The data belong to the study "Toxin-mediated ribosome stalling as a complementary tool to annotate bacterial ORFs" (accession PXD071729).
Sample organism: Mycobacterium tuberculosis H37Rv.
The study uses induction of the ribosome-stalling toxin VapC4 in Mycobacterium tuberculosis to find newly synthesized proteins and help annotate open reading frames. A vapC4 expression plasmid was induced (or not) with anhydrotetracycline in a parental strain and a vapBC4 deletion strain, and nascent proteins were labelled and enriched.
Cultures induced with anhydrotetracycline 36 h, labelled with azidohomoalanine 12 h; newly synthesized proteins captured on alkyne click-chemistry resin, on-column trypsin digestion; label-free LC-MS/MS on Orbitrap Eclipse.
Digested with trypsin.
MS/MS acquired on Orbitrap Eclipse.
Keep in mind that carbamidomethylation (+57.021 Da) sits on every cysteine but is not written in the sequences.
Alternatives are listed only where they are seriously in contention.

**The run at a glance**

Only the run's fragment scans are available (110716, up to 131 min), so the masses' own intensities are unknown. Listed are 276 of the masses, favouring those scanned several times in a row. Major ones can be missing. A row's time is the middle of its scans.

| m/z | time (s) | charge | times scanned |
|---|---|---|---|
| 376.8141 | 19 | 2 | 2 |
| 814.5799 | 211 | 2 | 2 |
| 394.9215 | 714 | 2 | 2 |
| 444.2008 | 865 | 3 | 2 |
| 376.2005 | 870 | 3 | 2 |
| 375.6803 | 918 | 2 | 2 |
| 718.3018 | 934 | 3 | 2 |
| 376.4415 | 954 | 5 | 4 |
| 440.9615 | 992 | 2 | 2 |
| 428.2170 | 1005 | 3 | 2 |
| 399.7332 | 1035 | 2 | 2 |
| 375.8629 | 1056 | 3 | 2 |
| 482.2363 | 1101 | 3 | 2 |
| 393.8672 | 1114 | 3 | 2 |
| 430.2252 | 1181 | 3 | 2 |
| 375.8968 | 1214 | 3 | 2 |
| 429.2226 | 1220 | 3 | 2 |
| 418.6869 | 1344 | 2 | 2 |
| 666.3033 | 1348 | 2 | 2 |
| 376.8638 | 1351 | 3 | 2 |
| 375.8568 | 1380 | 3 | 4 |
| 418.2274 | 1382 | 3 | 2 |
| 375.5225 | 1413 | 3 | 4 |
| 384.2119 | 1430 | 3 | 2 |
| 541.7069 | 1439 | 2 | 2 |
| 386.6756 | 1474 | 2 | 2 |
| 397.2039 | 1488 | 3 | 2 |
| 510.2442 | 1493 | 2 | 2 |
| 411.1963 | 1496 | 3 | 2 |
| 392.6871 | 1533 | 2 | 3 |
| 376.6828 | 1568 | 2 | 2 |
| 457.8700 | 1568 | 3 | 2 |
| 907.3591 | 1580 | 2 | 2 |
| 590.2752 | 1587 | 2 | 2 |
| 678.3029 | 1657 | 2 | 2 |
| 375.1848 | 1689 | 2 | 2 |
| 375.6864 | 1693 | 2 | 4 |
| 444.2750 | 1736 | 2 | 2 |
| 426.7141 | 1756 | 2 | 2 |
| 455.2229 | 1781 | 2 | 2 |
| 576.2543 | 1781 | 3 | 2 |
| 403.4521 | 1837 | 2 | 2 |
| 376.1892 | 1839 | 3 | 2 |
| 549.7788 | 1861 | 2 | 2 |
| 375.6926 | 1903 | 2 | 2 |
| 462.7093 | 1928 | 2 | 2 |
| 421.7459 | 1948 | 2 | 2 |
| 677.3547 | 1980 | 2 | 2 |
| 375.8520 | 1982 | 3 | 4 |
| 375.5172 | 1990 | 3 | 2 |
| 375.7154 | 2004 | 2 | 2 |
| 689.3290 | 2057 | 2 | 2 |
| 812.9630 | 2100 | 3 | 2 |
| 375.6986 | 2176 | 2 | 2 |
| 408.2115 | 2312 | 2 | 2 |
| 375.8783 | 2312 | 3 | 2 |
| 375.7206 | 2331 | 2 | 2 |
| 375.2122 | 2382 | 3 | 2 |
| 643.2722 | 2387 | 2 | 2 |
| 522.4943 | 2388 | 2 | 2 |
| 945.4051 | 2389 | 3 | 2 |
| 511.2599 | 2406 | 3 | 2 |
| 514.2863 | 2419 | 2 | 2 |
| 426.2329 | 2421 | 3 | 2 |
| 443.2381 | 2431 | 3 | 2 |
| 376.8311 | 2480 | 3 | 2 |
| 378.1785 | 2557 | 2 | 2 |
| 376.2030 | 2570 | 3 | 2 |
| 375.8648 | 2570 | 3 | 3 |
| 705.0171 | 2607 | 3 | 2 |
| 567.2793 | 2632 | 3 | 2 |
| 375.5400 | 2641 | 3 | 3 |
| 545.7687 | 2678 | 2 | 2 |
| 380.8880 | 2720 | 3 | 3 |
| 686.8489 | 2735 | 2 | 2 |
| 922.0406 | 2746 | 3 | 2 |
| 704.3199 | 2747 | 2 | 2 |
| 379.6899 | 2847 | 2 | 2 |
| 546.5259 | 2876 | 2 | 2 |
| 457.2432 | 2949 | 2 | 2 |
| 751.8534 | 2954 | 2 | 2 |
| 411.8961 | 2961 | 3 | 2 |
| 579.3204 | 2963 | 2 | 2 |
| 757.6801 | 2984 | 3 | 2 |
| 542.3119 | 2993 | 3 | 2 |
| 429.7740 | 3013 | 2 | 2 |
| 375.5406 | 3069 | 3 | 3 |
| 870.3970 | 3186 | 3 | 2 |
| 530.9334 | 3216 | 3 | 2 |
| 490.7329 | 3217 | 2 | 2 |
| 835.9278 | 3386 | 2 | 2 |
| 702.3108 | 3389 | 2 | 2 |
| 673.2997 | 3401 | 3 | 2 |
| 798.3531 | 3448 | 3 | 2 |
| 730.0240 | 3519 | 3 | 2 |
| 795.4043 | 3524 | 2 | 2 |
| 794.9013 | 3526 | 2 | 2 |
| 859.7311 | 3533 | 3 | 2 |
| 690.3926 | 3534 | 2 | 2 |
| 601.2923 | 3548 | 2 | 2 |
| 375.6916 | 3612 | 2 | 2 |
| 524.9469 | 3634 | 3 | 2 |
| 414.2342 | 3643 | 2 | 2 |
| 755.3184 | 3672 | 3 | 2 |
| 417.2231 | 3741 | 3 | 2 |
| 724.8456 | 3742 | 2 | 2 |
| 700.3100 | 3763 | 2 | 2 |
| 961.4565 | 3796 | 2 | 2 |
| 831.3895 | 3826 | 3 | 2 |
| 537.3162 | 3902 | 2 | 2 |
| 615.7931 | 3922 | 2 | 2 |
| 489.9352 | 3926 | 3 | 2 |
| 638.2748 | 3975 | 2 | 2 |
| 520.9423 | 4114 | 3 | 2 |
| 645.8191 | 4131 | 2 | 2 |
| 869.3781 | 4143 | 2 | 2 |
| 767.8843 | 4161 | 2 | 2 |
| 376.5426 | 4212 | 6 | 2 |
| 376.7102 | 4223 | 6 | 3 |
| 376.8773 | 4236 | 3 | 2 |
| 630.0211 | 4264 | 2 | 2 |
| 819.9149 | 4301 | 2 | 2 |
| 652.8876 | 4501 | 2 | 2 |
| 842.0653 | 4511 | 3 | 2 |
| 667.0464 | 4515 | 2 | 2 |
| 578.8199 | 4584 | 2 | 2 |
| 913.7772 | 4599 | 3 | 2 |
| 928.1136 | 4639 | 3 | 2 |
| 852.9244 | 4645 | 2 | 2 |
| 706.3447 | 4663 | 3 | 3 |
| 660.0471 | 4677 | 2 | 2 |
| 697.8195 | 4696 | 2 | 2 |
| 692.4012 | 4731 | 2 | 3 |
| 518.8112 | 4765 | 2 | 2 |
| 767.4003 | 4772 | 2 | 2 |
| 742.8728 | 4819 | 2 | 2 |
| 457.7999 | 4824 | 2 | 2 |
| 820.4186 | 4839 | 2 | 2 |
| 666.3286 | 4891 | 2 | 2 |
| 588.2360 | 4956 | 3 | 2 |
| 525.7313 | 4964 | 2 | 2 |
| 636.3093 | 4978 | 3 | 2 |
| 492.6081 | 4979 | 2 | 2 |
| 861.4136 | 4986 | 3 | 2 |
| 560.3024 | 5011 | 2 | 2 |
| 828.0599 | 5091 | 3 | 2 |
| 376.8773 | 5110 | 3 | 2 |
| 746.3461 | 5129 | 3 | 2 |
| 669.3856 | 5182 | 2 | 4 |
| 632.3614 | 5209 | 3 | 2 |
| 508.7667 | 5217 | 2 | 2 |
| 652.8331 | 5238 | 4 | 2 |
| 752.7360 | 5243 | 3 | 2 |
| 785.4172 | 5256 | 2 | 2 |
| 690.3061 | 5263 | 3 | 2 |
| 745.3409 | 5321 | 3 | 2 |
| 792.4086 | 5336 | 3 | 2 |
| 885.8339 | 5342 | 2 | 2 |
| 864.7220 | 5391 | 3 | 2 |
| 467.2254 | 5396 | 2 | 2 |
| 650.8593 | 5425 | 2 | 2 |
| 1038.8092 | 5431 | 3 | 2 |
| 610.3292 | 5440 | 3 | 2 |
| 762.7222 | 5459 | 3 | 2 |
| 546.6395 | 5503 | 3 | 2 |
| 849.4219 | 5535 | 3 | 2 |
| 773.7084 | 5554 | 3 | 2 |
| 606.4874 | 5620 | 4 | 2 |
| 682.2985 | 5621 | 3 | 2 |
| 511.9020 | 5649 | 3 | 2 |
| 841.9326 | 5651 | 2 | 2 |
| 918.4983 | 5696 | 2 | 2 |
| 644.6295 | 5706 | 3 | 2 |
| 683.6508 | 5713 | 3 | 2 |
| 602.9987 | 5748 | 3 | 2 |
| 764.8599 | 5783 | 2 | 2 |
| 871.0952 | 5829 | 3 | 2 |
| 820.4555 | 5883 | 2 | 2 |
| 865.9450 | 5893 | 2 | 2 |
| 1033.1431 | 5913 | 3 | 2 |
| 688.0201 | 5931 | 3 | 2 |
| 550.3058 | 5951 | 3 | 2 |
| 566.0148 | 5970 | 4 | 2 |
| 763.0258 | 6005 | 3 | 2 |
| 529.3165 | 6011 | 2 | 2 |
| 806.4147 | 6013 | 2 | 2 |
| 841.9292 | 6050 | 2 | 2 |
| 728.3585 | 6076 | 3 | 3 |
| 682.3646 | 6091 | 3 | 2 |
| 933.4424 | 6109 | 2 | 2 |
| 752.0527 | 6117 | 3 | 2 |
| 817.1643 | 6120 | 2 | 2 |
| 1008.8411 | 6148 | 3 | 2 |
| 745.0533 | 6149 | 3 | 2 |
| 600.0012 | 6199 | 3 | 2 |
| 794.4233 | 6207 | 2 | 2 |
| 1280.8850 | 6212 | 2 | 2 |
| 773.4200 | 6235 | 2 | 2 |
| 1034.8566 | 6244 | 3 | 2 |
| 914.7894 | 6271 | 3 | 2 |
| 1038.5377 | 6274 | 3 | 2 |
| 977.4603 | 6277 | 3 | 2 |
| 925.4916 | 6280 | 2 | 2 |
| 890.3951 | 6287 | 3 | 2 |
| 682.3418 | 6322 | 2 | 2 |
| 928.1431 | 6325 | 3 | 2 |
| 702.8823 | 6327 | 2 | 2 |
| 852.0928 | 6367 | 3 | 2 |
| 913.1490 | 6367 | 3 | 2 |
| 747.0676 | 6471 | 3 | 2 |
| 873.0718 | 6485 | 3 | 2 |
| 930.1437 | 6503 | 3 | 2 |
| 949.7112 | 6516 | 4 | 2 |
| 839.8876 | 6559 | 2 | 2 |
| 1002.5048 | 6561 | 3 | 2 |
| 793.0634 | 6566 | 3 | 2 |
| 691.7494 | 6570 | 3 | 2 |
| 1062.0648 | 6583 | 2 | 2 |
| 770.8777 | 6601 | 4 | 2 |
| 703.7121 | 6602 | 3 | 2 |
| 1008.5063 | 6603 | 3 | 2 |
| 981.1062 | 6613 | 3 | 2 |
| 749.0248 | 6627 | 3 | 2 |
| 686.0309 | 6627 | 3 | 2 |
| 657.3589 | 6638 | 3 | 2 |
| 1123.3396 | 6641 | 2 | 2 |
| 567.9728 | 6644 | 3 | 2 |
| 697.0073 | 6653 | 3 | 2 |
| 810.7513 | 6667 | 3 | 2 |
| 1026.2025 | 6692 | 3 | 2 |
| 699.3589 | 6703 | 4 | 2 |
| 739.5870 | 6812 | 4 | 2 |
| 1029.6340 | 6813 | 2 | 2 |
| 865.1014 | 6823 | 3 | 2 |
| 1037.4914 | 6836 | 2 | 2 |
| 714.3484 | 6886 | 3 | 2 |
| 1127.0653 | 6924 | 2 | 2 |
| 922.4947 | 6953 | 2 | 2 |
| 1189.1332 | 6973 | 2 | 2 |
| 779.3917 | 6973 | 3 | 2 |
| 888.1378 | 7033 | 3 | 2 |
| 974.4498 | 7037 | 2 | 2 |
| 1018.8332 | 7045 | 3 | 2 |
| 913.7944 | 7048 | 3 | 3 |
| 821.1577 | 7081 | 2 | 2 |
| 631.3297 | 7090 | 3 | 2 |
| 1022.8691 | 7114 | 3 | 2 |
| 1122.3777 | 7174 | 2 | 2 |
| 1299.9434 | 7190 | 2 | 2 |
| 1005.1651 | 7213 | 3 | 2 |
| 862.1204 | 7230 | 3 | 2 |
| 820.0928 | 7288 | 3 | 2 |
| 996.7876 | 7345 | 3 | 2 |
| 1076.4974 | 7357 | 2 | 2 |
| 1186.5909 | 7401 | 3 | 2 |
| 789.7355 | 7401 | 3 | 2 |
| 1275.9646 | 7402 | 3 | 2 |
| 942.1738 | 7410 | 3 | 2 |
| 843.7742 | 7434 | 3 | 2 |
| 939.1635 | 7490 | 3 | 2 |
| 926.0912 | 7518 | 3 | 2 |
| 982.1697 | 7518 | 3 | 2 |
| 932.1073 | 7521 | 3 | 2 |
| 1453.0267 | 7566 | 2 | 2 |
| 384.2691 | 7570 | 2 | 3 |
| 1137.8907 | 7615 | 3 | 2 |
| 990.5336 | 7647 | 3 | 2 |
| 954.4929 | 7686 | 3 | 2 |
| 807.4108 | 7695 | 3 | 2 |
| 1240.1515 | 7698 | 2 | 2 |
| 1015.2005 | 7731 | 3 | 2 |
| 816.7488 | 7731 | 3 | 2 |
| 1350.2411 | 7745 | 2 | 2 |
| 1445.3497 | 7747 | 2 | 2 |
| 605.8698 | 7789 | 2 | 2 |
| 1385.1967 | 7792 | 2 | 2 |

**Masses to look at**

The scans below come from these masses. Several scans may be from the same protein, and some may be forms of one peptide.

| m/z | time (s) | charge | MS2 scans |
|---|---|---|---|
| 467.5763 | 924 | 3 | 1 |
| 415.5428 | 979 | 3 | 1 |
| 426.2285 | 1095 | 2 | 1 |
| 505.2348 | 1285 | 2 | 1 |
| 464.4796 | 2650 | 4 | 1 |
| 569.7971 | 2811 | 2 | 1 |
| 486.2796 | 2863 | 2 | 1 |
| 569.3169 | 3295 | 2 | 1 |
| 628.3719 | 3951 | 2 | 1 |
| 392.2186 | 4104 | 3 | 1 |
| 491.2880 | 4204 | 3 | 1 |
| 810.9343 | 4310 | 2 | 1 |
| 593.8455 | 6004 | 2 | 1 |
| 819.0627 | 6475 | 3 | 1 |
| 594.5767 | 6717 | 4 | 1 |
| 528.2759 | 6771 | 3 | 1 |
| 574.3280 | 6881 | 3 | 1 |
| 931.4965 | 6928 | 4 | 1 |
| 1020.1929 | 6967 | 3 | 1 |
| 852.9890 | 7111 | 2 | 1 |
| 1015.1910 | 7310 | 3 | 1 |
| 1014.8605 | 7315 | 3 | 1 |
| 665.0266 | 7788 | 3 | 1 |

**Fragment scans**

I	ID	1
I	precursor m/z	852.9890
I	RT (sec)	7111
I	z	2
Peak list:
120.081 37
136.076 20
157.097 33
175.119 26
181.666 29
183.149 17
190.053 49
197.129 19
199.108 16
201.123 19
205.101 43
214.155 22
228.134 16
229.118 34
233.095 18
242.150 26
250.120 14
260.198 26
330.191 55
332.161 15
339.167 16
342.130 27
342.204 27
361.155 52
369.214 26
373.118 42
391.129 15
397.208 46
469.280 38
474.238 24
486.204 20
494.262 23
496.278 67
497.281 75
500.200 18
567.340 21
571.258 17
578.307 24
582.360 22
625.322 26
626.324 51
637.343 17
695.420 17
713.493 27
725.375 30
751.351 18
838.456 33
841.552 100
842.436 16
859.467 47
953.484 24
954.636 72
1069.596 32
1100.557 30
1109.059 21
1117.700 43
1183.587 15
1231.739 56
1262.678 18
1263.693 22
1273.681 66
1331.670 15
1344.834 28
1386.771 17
Matched peaks: Imm-Y at 136.076, a2 at 205.101, internal GAV at 228.134, b2 at 233.095, internal LGA at 242.150, y2 at 260.198, b3 at 361.155, b4 at 474.238, b5-NH3 at 571.258, y6 at 713.493, b6 at 751.351, y8 at 841.552, y9 at 954.636, y10 at 1117.700, y11 at 1231.739, y12 at 1344.834
Top candidate: TMQLNYLGAVQLILK
Conf.: almost certain
From: Uncharacterized oxidoreductase Rv1543 (Rv1543, P9WGS1)
Probably co-isolated: LDLPEDASPAYLGFNLFQHAIAR (3+, m/z 853.44): y1 at 175.119, b2 at 229.118, b3 at 342.204, y5 at 567.340, y9 at 1069.596, y11 at 1273.681, y12 at 1386.771

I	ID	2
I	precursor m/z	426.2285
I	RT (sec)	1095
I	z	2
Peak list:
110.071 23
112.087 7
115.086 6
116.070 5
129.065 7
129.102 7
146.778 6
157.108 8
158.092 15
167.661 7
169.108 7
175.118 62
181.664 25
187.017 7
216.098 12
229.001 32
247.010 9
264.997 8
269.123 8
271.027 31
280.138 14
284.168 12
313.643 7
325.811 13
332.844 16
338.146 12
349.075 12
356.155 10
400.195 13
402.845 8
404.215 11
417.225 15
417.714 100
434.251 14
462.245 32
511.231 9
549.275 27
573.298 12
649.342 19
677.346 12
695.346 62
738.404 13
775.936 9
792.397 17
Matched peaks: Imm-R-NH3 at 112.087, y1-H2O at 157.108, y1-NH3 at 158.092, y1 at 175.118, internal SQ at 216.098, p-H2O^2+ at 417.225, p-NH3^2+ at 417.714, a4 at 434.251, b4 at 462.245, b5 at 549.275, a6 at 649.342, b6 at 677.346, y6 at 695.346
Top candidate: RGTFSQR
Conf.: highly likely
From: Multifunctional 2-oxoglutarate metabolism enzyme (kgd, P9WIS5)

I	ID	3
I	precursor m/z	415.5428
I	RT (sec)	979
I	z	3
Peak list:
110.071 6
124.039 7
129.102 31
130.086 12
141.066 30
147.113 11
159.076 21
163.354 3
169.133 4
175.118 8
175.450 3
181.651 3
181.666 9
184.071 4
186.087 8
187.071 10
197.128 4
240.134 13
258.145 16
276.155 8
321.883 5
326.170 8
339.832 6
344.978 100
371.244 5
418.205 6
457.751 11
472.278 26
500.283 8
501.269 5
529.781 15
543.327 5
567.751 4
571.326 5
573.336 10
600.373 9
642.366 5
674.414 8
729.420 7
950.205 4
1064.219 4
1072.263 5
Matched peaks: y1-H2O at 129.102, y1-NH3 at 130.086, y1 at 147.113, a2 at 159.076, b2 at 187.071, y2-H2O at 258.145, y2 at 276.155, internal PVE at 326.170, y8^2+ at 457.751, y4 at 472.278, y9^2+ at 501.269, y10^2+ at 529.781, y5 at 600.373, y6 at 729.420
Top candidate: GEGSGQEKPVEK
Conf.: almost certain
From: Uncharacterized protein Rv2083 (Rv2083, P9WLK3) (or a close relative)

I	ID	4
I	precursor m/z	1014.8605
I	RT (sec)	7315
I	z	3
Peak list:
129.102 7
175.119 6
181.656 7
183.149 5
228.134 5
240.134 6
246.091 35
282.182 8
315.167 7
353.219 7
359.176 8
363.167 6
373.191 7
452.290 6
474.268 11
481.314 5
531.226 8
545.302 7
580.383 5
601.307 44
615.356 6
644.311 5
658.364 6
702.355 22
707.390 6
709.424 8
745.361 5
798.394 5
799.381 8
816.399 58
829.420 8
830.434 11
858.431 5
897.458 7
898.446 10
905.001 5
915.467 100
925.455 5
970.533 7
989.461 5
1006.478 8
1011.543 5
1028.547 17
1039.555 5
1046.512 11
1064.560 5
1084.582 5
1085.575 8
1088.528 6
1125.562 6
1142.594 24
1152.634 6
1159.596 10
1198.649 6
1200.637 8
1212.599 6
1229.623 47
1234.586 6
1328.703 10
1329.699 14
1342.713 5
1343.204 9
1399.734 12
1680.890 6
Matched peaks: y1 at 175.119, internal NL at 228.134, b2 at 246.091, internal PLA at 282.182, internal SNI at 315.167, internal PLAA at 353.219, b3 at 359.176, internal TNF at 363.167, internal PLAAV at 452.290, b5 at 531.226, y6 at 601.307, b6 at 644.311, y7 at 702.355, b7 at 745.361, y8-H2O at 798.394, y8-NH3 at 799.381, y8 at 816.399, y9-H2O at 897.458, y9-NH3 at 898.446, y18^2+ at 905.001, y9 at 915.467, b9 at 1006.478, y10 at 1028.547, b20^2+ at 1064.560, b10-NH3 at 1088.528, y11-NH3 at 1125.562, y11 at 1142.594, y12-NH3 at 1212.599, y12 at 1229.623, b11 at 1234.586, y13 at 1328.703, y13 13C at 1329.699, y26^2+ at 1342.713, y26^2+ 13C at 1343.204, y14 at 1399.734, y17 at 1680.890
Top candidate: MNLGDLTNFVEKPLAAVSNIVNTPNSAGR
Conf.: almost certain
From: Uncharacterized oxidoreductase Rv1543 (Rv1543, P9WGS1)

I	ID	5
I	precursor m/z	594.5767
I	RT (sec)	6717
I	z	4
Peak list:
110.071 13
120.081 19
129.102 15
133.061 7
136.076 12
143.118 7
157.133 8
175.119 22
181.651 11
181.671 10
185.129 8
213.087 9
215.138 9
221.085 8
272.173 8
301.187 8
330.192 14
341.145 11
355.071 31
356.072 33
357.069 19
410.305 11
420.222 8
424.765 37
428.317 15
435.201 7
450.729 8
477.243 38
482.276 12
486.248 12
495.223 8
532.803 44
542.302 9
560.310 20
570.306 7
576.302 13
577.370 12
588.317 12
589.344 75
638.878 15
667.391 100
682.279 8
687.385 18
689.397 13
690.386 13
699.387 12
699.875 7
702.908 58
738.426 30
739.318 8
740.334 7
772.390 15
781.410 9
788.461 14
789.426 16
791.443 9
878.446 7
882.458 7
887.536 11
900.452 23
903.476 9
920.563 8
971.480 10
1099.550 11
Matched peaks: Imm-H at 110.071, Imm-F at 120.081, internal AI-CO at 157.133, y1 at 175.119, internal AI at 185.129, internal PD at 213.087, internal TL at 215.138, y2 at 272.173, internal PDQ at 341.145, y7^2+ at 424.765, y8^2+ at 482.276, y9^2+ at 532.803, b5-H2O at 542.302, b5 at 560.310, y10^2+ at 589.344, y11^2+ at 638.878, y12^2+ at 667.391, y13^2+ at 702.908, y14^2+ at 738.426, b7 at 772.390, b8 at 900.452, b9 at 971.480, b11 at 1099.550
Top candidate: FPTLTPDQAAGVITDAIVHRPR
Conf.: almost certain
From: Uncharacterized oxidoreductase Rv1543 (Rv1543, P9WGS1)

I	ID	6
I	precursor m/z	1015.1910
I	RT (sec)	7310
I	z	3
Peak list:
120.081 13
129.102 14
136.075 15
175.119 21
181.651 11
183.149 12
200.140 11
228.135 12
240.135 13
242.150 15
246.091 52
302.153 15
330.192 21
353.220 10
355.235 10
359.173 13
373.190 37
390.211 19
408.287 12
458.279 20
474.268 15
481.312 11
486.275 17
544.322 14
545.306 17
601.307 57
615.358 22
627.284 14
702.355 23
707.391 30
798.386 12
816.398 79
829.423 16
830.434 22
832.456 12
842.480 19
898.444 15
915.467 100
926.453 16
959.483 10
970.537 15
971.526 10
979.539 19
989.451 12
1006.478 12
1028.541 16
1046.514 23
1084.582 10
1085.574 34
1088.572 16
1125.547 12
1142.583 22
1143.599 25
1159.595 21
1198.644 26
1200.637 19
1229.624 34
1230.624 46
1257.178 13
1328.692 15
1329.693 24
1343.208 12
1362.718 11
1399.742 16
Matched peaks: Imm-F at 120.081, y1 at 175.119, internal NL-CO at 200.140, internal NL at 228.135, internal AAV at 242.150, b2 at 246.091, internal PLAA at 353.220, internal LAAV at 355.235, b3 at 359.173, y4-NH3 at 373.190, y4 at 390.211, y6 at 601.307, b6-NH3 at 627.284, y7 at 702.355, y8-H2O at 798.386, y8 at 816.398, y17-NH3^2+ at 832.456, y9-NH3 at 898.444, y9 at 915.467, b9-H2O at 989.451, y10 at 1028.541, y11 at 1142.583, y23^2+ at 1200.637, y12 at 1229.624, y12 13C at 1230.624, y24^2+ at 1257.178, y13 at 1328.692, y13 13C at 1329.693, y26^2+ at 1343.208, y14 at 1399.742
Top candidate: MNLGDLTN[Deamidated]FVEKPLAAVSNIVNTPNSAGR
Conf.: about even
Close rivals: MNLGDLTNFVEKPLAAVSN[Deamidated]IVNTPNSAGR, less likely
The peaks do not settle the modification site.
From: Uncharacterized oxidoreductase Rv1543 (Rv1543, P9WGS1), if the peptide is right

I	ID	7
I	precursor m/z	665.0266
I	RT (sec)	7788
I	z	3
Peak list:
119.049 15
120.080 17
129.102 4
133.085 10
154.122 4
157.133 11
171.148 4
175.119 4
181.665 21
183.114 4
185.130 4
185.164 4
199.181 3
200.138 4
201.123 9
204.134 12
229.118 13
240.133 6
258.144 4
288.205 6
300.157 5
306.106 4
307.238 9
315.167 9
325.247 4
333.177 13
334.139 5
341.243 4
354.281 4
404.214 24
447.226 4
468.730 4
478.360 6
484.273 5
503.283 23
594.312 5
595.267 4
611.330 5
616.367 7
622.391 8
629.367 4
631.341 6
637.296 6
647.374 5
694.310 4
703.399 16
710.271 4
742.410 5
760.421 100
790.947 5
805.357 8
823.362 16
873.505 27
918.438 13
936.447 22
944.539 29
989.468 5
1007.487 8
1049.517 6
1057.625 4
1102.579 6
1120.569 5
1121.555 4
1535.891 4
Matched peaks: Imm-F at 120.080, y1-H2O at 129.102, internal LA-CO at 157.133, internal LA at 185.130, a2 at 201.123, y2 at 204.134, b2 at 229.118, internal LGS-H2O at 240.133, internal LGS at 258.144, internal GEL at 300.157, internal DW[Trp->Kynurenin] at 306.106, y3-H2O at 315.167, y3 at 333.177, internal FGE at 334.139, y4 at 404.214, internal FGEL at 447.226, y5 at 503.283, y6 at 616.367, b5 at 637.296, y7 at 703.399, y8-H2O at 742.410, y8 at 760.421, b7-H2O at 805.357, b7 at 823.362, y9 at 873.505, b8-H2O at 918.438, b8 at 936.447, y10 at 944.539, y11 at 1057.625, b10 at 1120.569
Top candidate: IDW[Trp->Kynurenin]AFGELLALGSLVAEGK
Conf.: highly likely
From: Multifunctional 2-oxoglutarate metabolism enzyme (kgd, P9WIS5)

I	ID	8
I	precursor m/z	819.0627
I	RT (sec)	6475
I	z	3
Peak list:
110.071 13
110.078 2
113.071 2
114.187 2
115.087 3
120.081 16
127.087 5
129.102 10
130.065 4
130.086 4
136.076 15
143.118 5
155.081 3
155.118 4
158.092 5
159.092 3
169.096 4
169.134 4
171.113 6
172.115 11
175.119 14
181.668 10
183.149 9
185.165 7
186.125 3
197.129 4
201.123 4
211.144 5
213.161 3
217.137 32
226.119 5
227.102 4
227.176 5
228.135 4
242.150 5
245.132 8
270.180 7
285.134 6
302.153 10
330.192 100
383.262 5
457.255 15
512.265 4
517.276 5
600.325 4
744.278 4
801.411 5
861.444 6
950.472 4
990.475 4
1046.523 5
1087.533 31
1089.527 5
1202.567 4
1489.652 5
Matched peaks: Imm-H at 110.071, Imm-F at 120.081, y1-NH3 at 158.092, Imm-W at 159.092, y1 at 175.119, a2 at 217.137, internal GAP at 226.119, internal IGA at 242.150, b2 at 245.132, b3 at 302.153, y7 at 861.444, y8 at 990.475, y9 at 1087.533, y10 at 1202.567
Top candidate: MIGAPIFHVNGDDPEACVWVAR as its M+1 isotope
Conf.: highly likely
From: Multifunctional 2-oxoglutarate metabolism enzyme (kgd, P9WIS5)

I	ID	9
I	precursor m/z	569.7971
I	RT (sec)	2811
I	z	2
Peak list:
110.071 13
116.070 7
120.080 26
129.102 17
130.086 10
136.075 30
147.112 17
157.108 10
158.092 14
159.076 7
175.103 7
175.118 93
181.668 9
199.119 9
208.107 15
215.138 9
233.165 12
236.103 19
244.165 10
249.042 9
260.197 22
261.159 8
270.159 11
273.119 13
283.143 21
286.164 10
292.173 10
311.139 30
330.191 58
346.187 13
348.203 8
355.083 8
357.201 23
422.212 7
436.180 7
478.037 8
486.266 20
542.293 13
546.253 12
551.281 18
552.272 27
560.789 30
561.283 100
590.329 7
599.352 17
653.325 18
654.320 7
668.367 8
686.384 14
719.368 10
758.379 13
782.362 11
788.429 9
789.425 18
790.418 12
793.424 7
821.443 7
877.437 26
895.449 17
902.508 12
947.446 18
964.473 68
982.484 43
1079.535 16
Matched peaks: Imm-Y at 136.075, y1-H2O at 157.108, y1-NH3 at 158.092, y1 at 175.118, y2-NH3 at 273.119, y3-NH3 at 436.180, b4 at 486.266, p-H2O^2+ at 560.789, p-NH3^2+ at 561.283, b5 at 599.352, y5 at 653.325, b6-H2O at 668.367, b6 at 686.384, y6 at 782.362, y7-H2O at 877.437, y7 at 895.449, b8-NH3 at 947.446, b8 at 964.473, y8 at 982.484
Top candidate: RSLELSYDR
Conf.: almost certain
From: Uncharacterized oxidoreductase Rv1543 (Rv1543, P9WGS1)

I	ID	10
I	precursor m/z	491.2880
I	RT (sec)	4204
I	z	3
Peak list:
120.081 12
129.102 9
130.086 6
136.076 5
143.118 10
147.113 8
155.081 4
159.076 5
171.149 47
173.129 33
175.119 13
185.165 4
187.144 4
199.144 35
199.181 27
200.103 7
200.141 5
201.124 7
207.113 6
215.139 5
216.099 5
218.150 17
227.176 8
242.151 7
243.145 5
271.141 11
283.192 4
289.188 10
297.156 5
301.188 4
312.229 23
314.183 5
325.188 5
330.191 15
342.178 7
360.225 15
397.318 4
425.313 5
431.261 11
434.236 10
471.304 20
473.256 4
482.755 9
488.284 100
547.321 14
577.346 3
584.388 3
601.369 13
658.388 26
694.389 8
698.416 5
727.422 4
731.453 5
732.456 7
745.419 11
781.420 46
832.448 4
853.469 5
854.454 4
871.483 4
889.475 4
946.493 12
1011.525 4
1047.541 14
Matched peaks: y1-H2O at 129.102, y1-NH3 at 130.086, y1 at 147.113, internal TG at 159.076, a2 at 171.149, internal IT-CO at 187.144, b2 at 199.144, internal LI-CO at 199.181, internal GAA at 200.103, y2-H2O at 200.141, y2-NH3 at 201.124, internal IT at 215.139, internal TGG at 216.099, y2 at 218.150, internal LI at 227.176, internal IGA at 242.151, internal GAAA at 271.141, y3 at 289.188, y7^2+ at 301.188, b3 at 312.229, y4 at 360.225, a4 at 397.318, b4 at 425.313, y5 at 431.261, y6 at 488.284, y7 at 601.369, y8 at 658.388, y9 at 745.419, y10 at 832.448, b10 at 871.483, y11 at 889.475, y12 at 946.493, y13 at 1047.541
Top candidate: VVLITGGSSGIGAAAAK
Conf.: almost certain
From: Uncharacterized oxidoreductase Rv1543 (Rv1543, P9WGS1)
Probably co-isolated: SISFLASTR (2+, m/z 491.27): y1 at 175.119, y4 at 434.236, y5 at 547.321, y6 at 694.389, y7 at 781.420

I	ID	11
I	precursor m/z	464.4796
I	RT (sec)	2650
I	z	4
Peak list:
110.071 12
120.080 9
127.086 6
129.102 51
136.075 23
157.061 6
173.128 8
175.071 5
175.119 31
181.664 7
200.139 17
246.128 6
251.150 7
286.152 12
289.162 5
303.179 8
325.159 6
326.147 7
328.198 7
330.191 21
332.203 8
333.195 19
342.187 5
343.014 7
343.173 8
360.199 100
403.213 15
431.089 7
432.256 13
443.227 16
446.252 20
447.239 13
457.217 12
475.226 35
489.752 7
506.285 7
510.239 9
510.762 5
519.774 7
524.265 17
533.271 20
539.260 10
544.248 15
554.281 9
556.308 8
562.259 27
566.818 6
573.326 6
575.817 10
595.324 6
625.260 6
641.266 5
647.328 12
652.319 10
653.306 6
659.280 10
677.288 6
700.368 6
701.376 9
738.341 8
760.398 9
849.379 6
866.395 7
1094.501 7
Matched peaks: Imm-H at 110.071, y1 at 175.119, b2 at 200.139, y2-NH3 at 286.152, y2 at 303.179, b3 at 328.198, y3-H2O at 342.187, y3-NH3 at 343.173, y3 at 360.199, b4 at 443.227, y4-H2O at 457.217, y4 at 475.226, b9^2+ at 489.752, b10-H2O^2+ at 524.265, b10^2+ at 533.271, y5-H2O at 544.248, b5 at 556.308, y5 at 562.259, b12^2+ at 647.328, y6-H2O at 659.280, y6 at 677.288
Top candidate: AKQDLLDHGSIDSDGQR
Conf.: almost certain
From: Multifunctional 2-oxoglutarate metabolism enzyme (kgd, P9WIS5)

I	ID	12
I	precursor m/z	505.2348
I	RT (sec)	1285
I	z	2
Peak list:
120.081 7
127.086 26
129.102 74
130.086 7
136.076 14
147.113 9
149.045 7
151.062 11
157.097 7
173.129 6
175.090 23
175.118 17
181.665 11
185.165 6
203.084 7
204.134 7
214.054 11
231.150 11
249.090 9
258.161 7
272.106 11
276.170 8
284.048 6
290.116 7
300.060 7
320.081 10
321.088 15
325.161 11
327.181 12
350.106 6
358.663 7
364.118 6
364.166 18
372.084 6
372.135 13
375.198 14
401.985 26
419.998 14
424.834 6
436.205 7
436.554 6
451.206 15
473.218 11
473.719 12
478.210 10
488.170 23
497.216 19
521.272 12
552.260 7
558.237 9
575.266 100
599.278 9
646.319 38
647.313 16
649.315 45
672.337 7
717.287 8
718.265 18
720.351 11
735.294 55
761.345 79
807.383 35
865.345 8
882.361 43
Matched peaks: y1-H2O at 129.102, y1-NH3 at 130.086, y1 at 147.113, a2 at 175.090, b2 at 203.084, b3-H2O at 272.106, b3 at 290.116, y7^2+ at 325.161, y6 at 552.260, y7 at 649.315, y8 at 720.351, y9 at 807.383
Top candidate: AMSAPSSGSSK
Conf.: almost certain
From: Multifunctional 2-oxoglutarate metabolism enzyme (kgd, P9WIS5)
Probably co-isolated: TM[Oxidation]DAAEAER (2+, m/z 505.22): y1 at 175.118, b2 at 249.090, b3 at 364.118, y3 at 375.198, y6 at 646.319, y7 at 761.345

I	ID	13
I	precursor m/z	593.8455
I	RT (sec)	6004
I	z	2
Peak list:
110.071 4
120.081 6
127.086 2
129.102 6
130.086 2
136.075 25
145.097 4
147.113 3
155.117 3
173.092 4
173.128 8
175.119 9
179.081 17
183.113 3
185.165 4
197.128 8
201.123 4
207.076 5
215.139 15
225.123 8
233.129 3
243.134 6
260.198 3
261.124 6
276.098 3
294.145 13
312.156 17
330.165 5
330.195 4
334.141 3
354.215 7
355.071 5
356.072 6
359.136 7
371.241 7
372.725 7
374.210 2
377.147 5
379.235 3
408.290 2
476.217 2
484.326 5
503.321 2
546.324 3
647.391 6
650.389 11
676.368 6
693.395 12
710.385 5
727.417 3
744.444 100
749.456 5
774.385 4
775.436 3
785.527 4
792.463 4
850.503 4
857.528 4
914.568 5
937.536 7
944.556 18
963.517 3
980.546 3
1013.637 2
Matched peaks: Imm-Y at 136.075, internal LS-CO at 173.128, y1 at 175.119, internal LS-H2O at 183.113, internal PV at 197.128, internal LS at 201.123, a2 at 215.139, b2-H2O at 225.123, internal PY-CO at 233.129, b2 at 243.134, internal PY at 261.124, b3-H2O at 312.156, b3 at 330.165, y3-NH3 at 354.215, y3 at 371.241, y6^2+ at 372.725, internal IPY at 374.210, y4 at 484.326, y5 at 647.391, y6-NH3 at 727.417, y6 at 744.444, y7 at 857.528, y8 at 944.556
Top candidate: ELSIPYLPVR
Conf.: almost certain
From: Multifunctional 2-oxoglutarate metabolism enzyme (kgd, P9WIS5)

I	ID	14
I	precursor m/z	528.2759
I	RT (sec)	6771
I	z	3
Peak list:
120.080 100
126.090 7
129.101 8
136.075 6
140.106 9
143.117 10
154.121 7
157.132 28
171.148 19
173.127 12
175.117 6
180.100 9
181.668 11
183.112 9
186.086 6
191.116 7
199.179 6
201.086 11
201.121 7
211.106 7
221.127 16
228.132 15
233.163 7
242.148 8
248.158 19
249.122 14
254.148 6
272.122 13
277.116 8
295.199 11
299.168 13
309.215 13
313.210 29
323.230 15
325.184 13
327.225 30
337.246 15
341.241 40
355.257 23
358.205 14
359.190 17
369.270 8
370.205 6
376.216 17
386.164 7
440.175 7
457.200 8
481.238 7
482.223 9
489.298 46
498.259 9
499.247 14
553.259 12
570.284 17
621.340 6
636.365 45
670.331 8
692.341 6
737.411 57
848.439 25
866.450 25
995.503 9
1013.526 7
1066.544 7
Matched peaks: Imm-F at 120.080, y1-H2O at 129.101, y3-NH3^2+ at 180.100, internal NA at 186.086, internal AE at 201.086, b2-NH3 at 211.106, internal TF-CO at 221.127, b2 at 228.132, internal LQ at 242.148, y2 at 248.158, internal TF at 249.122, internal AAE at 272.122, internal FE at 277.116, b3 at 299.168, y3-H2O at 358.205, y3-NH3 at 359.190, b4 at 370.205, y3 at 376.216, internal NAAE at 386.164, b5-H2O at 481.238, b5-NH3 at 482.223, y4 at 489.298, y8-H2O^2+ at 498.259, b5 at 499.247, b6-NH3 at 553.259, b6 at 570.284, y5 at 636.365, y6 at 737.411, y7-H2O at 848.439, y7 at 866.450, y8-H2O at 995.503, y8 at 1013.526, y9-H2O at 1066.544
Top candidate: LNAAEAFETFLQTK
Conf.: almost certain
From: Multifunctional 2-oxoglutarate metabolism enzyme (kgd, P9WIS5)

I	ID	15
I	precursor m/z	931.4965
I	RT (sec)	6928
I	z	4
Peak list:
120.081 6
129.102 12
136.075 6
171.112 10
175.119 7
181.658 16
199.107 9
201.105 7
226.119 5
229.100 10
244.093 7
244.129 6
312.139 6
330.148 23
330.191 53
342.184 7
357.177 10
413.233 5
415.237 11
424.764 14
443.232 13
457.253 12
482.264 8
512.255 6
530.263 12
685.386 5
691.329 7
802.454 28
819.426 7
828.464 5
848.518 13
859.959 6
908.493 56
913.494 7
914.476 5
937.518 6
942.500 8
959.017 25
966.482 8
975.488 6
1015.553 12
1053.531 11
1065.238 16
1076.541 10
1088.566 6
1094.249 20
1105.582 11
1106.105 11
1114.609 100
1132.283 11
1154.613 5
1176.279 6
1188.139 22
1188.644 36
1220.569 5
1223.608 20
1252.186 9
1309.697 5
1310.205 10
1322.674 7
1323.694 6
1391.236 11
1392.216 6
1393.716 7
Matched peaks: Imm-F at 120.081, Imm-Y at 136.075, a2 at 171.112, y1 at 175.119, b2 at 199.107, internal PM-CO at 201.105, internal PM at 229.100, internal DK at 244.129, b3-H2O at 312.139, b3 at 330.148, internal PMI at 342.184, a4 at 415.237, y7^2+ at 424.764, b4 at 443.232, b5-H2O at 512.255, b5 at 530.263, internal PTTIYD at 691.329, y15^2+ at 802.454, y7 at 848.518, y16^2+ at 859.959, y17^2+ at 908.493, b9 at 942.500, y18^2+ at 959.017, y19^2+ at 1015.553, y29^3+ at 1065.238, y30^3+ at 1094.249, y21-NH3^2+ at 1106.105, y21^2+ at 1114.609, y22^2+ at 1188.139, y22^2+ 13C at 1188.644, y23^2+ at 1252.186, y24^2+ at 1309.697, y24^2+ 13C at 1310.205, y25^2+ at 1391.236
Top candidate: TPMISPTTIYDKFPTLTPDQAAGVITDAIVHRPR
Conf.: highly likely
From: Uncharacterized oxidoreductase Rv1543 (Rv1543, P9WGS1)
Probably co-isolated: ENLLAVFTANCEILAGK (2+, m/z 931.99): b2 at 244.093, b3 at 357.177, y9 at 975.488, y10 at 1076.541, y11 at 1223.608, y12 at 1322.674, y13 at 1393.716

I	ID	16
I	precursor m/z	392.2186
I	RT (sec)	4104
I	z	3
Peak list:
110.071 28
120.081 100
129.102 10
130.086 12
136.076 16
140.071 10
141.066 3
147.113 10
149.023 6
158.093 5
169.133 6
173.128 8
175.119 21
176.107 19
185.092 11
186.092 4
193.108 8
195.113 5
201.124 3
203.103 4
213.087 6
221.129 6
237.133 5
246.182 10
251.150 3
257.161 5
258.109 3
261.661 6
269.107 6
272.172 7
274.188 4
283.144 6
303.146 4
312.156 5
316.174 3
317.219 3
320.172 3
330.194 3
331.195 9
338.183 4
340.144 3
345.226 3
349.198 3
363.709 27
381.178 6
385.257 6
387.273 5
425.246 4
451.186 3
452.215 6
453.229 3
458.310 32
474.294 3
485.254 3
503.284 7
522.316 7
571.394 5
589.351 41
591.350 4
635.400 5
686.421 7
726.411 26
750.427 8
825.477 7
Matched peaks: Imm-H at 110.071, Imm-F at 120.081, y1-NH3 at 158.093, internal TV-CO at 173.128, y1 at 175.119, internal TT-H2O at 185.092, internal TV at 201.124, internal TT at 203.103, a2 at 221.129, internal VH at 237.133, y2-NH3 at 257.161, internal HM at 269.107, y2 at 274.188, internal TVH-H2O at 320.172, internal TVH at 338.183, internal HMA at 340.144, y6^2+ at 363.709, y3 at 387.273, internal HMAL at 453.229, y4 at 458.310, y5 at 589.351, y6 at 726.411, y7 at 825.477
Top candidate: FTTVHMALVR
Conf.: almost certain
From: Uncharacterized oxidoreductase Rv1543 (Rv1543, P9WGS1)

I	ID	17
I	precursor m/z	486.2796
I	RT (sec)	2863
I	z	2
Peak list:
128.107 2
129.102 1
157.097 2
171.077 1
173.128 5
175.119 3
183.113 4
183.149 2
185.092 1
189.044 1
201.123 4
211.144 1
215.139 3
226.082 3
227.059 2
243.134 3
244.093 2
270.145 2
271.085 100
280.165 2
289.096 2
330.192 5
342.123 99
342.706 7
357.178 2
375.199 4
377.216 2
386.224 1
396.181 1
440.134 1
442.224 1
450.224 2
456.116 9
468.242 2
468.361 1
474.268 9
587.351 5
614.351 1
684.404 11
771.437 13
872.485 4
Matched peaks: a2 at 173.128, y1 at 175.119, b2-H2O at 183.113, b2 at 201.123, b3-H2O at 270.145, y6^2+ at 342.706, y3 at 375.199, y7-H2O^2+ at 377.216, y7^2+ at 386.224, y4 at 474.268, y5 at 587.351, y6 at 684.404, y7 at 771.437, y8 at 872.485
Top candidate: VTSPLVAER
Conf.: almost certain
From: Multifunctional 2-oxoglutarate metabolism enzyme (kgd, P9WIS5)

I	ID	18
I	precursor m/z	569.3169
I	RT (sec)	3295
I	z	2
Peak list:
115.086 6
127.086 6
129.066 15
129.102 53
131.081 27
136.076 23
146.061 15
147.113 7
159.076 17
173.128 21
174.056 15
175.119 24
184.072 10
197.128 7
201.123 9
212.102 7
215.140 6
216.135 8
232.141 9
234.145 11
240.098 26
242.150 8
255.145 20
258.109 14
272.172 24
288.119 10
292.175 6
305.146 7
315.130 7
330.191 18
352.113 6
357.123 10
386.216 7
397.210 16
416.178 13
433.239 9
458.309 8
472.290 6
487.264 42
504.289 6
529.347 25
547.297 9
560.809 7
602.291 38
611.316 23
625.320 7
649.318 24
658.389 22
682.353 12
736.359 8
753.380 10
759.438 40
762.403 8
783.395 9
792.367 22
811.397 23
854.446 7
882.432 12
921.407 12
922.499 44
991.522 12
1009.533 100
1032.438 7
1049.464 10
Matched peaks: Imm-Y at 136.076, y1 at 175.119, b2 at 216.135, y2 at 232.141, b5^2+ at 305.146, b7^2+ at 397.210, y4 at 458.309, y5 at 529.347, p-NH3^2+ at 560.809, y6 at 658.389, y7 at 759.438, y8 at 922.499, y9-H2O at 991.522, y9 at 1009.533
Top candidate: KSYTEALIGR
Conf.: almost certain
From: Multifunctional 2-oxoglutarate metabolism enzyme (kgd, P9WIS5)

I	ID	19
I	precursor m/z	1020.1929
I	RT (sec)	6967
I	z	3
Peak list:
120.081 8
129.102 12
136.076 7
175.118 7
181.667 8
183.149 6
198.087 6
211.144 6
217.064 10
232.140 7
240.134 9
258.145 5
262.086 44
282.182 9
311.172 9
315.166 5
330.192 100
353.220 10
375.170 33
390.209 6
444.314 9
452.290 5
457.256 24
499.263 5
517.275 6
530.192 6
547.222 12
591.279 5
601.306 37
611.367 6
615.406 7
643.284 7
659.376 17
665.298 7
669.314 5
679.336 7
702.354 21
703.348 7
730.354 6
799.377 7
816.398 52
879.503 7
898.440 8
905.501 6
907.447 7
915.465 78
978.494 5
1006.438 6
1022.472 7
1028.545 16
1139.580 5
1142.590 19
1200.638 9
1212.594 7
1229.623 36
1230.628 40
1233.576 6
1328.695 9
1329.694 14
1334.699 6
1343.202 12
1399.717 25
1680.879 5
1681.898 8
Relative to scan 4, this peptide measures about 16.00 Da heavier. Shared peaks include scan 4's y7, y8, y9, y10, y11, y12, y13 and y14. Shifted by that mass: scan 4's b2 to 262.086, b3 to 375.170, b5 to 547.222, b9 to 1022.472.
Matched peaks: Imm-F at 120.081, y1 at 175.118, internal PL-CO at 183.149, b2-CH4SO at 198.087, internal PL at 211.144, y2 at 232.140, internal EK-H2O at 240.134, internal EK at 258.145, b2 at 262.086, internal PLA at 282.182, b3-CH4SO at 311.172, internal SNI at 315.166, internal PLAA at 353.220, b3 at 375.170, y4 at 390.209, internal PLAAV at 452.290, b5-NH3 at 530.192, b5 at 547.222, y6 at 601.306, b6-NH3 at 643.284, y7 at 702.354, y8-NH3 at 799.377, y8 at 816.398, y9-NH3 at 898.440, y9 at 915.465, b9 at 1022.472, y10 at 1028.545, y11 at 1142.590, y12-NH3 at 1212.594, y12 at 1229.623, y12 13C at 1230.628, y13 at 1328.695, y13 13C at 1329.694, y14 at 1399.717
Top candidate: M[Oxidation]NLGDLTNFVEKPLAAVSNIVNTPNSAGR
Conf.: almost certain
From: Uncharacterized oxidoreductase Rv1543 (Rv1543, P9WGS1)

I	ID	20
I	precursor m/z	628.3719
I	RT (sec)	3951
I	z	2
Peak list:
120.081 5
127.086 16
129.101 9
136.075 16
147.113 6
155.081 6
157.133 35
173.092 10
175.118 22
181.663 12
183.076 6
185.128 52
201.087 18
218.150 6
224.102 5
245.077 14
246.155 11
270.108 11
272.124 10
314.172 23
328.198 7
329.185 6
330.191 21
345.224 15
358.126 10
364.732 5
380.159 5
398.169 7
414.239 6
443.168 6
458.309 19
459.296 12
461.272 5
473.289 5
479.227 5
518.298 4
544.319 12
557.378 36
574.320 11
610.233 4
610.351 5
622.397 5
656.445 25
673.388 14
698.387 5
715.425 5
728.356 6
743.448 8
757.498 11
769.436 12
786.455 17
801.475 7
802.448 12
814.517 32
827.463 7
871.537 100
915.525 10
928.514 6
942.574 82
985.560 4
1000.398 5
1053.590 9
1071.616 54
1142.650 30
Matched peaks: a2 at 157.133, internal AE-CO at 173.092, y1 at 175.118, internal AE-H2O at 183.076, b2 at 185.128, internal AE at 201.087, y2 at 246.155, internal AEA at 272.124, b3 at 314.172, y3-NH3 at 328.198, y3 at 345.224, y4 at 458.309, y5 at 557.378, y6 at 656.445, y7 at 757.498, y8 at 814.517, y9 at 871.537, y10 at 942.574, y11 at 1071.616, y12 at 1142.650
Top candidate: IAEAGGTVVLVAR
Conf.: almost certain
From: Uncharacterized oxidoreductase Rv1543 (Rv1543, P9WGS1)

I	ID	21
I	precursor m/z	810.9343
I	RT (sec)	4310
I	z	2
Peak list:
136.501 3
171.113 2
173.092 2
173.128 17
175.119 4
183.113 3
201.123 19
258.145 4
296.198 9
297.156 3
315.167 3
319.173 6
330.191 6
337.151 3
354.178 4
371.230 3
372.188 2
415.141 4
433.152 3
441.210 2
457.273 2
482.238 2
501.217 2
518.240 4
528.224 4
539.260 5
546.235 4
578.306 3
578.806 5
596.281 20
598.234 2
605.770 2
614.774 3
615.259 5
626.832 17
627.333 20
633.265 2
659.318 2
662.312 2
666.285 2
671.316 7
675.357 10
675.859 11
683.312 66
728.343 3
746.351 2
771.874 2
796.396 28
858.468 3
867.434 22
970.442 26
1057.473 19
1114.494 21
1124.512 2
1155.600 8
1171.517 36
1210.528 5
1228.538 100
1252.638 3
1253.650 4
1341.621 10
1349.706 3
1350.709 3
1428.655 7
Matched peaks: b2 at 173.092, y1 at 175.119, y11^2+ at 578.306, y11^2+ 13C at 578.806, y12^2+ at 626.832, y12^2+ 13C at 627.333, y13^2+ at 675.357, y13^2+ 13C at 675.859, y8 at 858.468, y11 at 1155.600, y13 at 1349.706, y13 13C at 1350.709
Top candidate: TAVPPPAEGDEVAVLR
Conf.: highly likely
From: Multifunctional 2-oxoglutarate metabolism enzyme (kgd, P9WIS5)

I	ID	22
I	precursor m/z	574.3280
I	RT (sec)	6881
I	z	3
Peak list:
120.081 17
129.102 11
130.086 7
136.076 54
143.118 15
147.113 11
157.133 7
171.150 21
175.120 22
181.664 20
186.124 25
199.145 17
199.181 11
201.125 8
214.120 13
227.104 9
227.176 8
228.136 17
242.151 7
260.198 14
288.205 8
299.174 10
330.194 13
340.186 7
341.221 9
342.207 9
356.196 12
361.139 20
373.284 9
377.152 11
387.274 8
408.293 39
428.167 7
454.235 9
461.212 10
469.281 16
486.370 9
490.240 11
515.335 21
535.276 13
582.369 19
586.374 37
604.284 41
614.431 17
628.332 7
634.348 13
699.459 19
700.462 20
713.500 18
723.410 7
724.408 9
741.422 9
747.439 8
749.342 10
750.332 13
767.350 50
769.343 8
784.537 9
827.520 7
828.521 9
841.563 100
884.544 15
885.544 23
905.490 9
Against scan 1, this peptide measures about 16.00 Da heavier. The peaks in common include that scan's y2, y6 and y8. Moved by the same mass: scan 1's b3 to 377.152, b4 to 490.240, b6 to 767.350.
Matched peaks: y1-H2O at 129.102, y1-NH3 at 130.086, Imm-Y at 136.076, y1 at 147.113, internal GAV at 228.136, internal LGA at 242.151, y2 at 260.198, internal AVQ at 299.174, internal VQL at 341.221, internal QLN at 356.196, y3 at 373.284, b3 at 377.152, y4 at 486.370, b4 at 490.240, b5 at 604.284, y5 at 614.431, y6 at 713.500, b6-H2O at 749.342, b6-NH3 at 750.332, b6 at 767.350, y7 at 784.537, y8 at 841.563
Top candidate: TM[Oxidation]QLNYLGAVQLILK
Conf.: almost certain
From: Uncharacterized oxidoreductase Rv1543 (Rv1543, P9WGS1)
Probably co-isolated: VVAPELNLGQLAQVLR (3+, m/z 574.01): y1 at 175.120, b2 at 199.145, y2 at 288.205, y3 at 387.274, y4 at 515.335, y5 at 586.374, y6 at 699.459, b7 at 723.410, y7 at 827.520, y8 at 884.544

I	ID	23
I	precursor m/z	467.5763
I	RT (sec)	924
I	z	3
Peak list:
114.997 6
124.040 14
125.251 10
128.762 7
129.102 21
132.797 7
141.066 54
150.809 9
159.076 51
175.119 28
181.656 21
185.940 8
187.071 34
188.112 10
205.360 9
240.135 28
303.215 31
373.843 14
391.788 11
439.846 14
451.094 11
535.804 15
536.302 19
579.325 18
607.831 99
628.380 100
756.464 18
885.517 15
Compared with scan 3, this peptide measures about 156.10 Da heavier. The peaks in common include scan 3's b2. Moved by the same mass, divided by the ion's charge: scan 3's y1 to 303.215 (y2 here), y4 to 628.380 (y5 here), y6 to 885.517 (y7 here), y8^2+ to 535.804 (y9^2+ here), y9^2+ to 579.325 (y10^2+ here).
Matched peaks: a2 at 159.076, y1 at 175.119, b2 at 187.071, y2 at 303.215, y9^2+ at 535.804, y9^2+ 13C at 536.302, y10^2+ at 579.325, y11^2+ at 607.831, y5 at 628.380, y7 at 885.517
Top candidate: GEGSGQEKPVEKR
Conf.: almost certain
From: Uncharacterized protein Rv2083 (Rv2083, P9WLK3) (or a close relative)

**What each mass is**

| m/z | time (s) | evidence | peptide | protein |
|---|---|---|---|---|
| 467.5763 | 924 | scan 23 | GEGSGQEKPVEKR | Rv2083 (or a close relative) |
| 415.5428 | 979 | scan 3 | GEGSGQEKPVEK | Rv2083 (or a close relative) |
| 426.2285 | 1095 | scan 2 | RGTFSQR | kgd |
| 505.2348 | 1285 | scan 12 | AMSAPSSGSSK | kgd |
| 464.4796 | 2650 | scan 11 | AKQDLLDHGSIDSDGQR | kgd |
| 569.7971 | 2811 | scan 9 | RSLELSYDR | Rv1543 |
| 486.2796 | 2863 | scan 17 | VTSPLVAER | kgd |
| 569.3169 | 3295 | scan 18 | KSYTEALIGR | kgd |
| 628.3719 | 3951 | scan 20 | IAEAGGTVVLVAR | Rv1543 |
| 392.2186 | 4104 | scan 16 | FTTVHMALVR | Rv1543 |
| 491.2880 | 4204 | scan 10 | VVLITGGSSGIGAAAAK | Rv1543 |
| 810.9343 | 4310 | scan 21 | TAVPPPAEGDEVAVLR | kgd |
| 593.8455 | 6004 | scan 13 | ELSIPYLPVR | kgd |
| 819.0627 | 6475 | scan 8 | MIGAPIFHVNGDDPEACVWVAR as its M+1 isotope | kgd |
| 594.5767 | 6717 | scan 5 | FPTLTPDQAAGVITDAIVHRPR | Rv1543 |
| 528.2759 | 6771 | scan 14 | LNAAEAFETFLQTK | kgd |
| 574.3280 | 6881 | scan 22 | TM[Oxidation]QLNYLGAVQLILK | Rv1543 |
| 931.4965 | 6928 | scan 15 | TPMISPTTIYDKFPTLTPDQAAGVITDAIVHRPR | Rv1543 |
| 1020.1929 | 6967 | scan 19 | M[Oxidation]NLGDLTNFVEKPLAAVSNIVNTPNSAGR | Rv1543 |
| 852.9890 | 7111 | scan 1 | TMQLNYLGAVQLILK | Rv1543 |
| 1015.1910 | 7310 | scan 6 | MNLGDLTN[Deamidated]FVEKPLAAVSNIVNTPNSAGR (only a guess) | Rv1543, if the peptide is right |
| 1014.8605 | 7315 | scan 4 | MNLGDLTNFVEKPLAAVSNIVNTPNSAGR | Rv1543 |
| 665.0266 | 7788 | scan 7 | IDW[Trp->Kynurenin]AFGELLALGSLVAEGK | kgd |

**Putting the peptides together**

- Scans 1, 4, 5, 9, 10, 15, 16, 19, 20 and 22: 8 peptides of Uncharacterized oxidoreductase Rv1543 (Rv1543, P9WGS1). These scans cover residues 1-29, 55-71, 73-85, 147-155, 162-176 and 232-275 of its 341 residues. Scan 6 may belong here too.
- Scans 2, 7, 8, 11, 12, 13, 14, 17, 18 and 21: 10 peptides of Multifunctional 2-oxoglutarate metabolism enzyme (kgd, P9WIS5). These scans cover residues 55-63, 93-108, 347-356, 488-501, 621-637, 705-726, 776-785, 880-898, 909-915 and 1206-1216 of its 1231 residues.
- Scans 3 and 23: 2 peptides of Uncharacterized protein Rv2083 (Rv2083, P9WLK3). These scans cover residues 243-255 of its 314 residues. Each could also come from a close relative.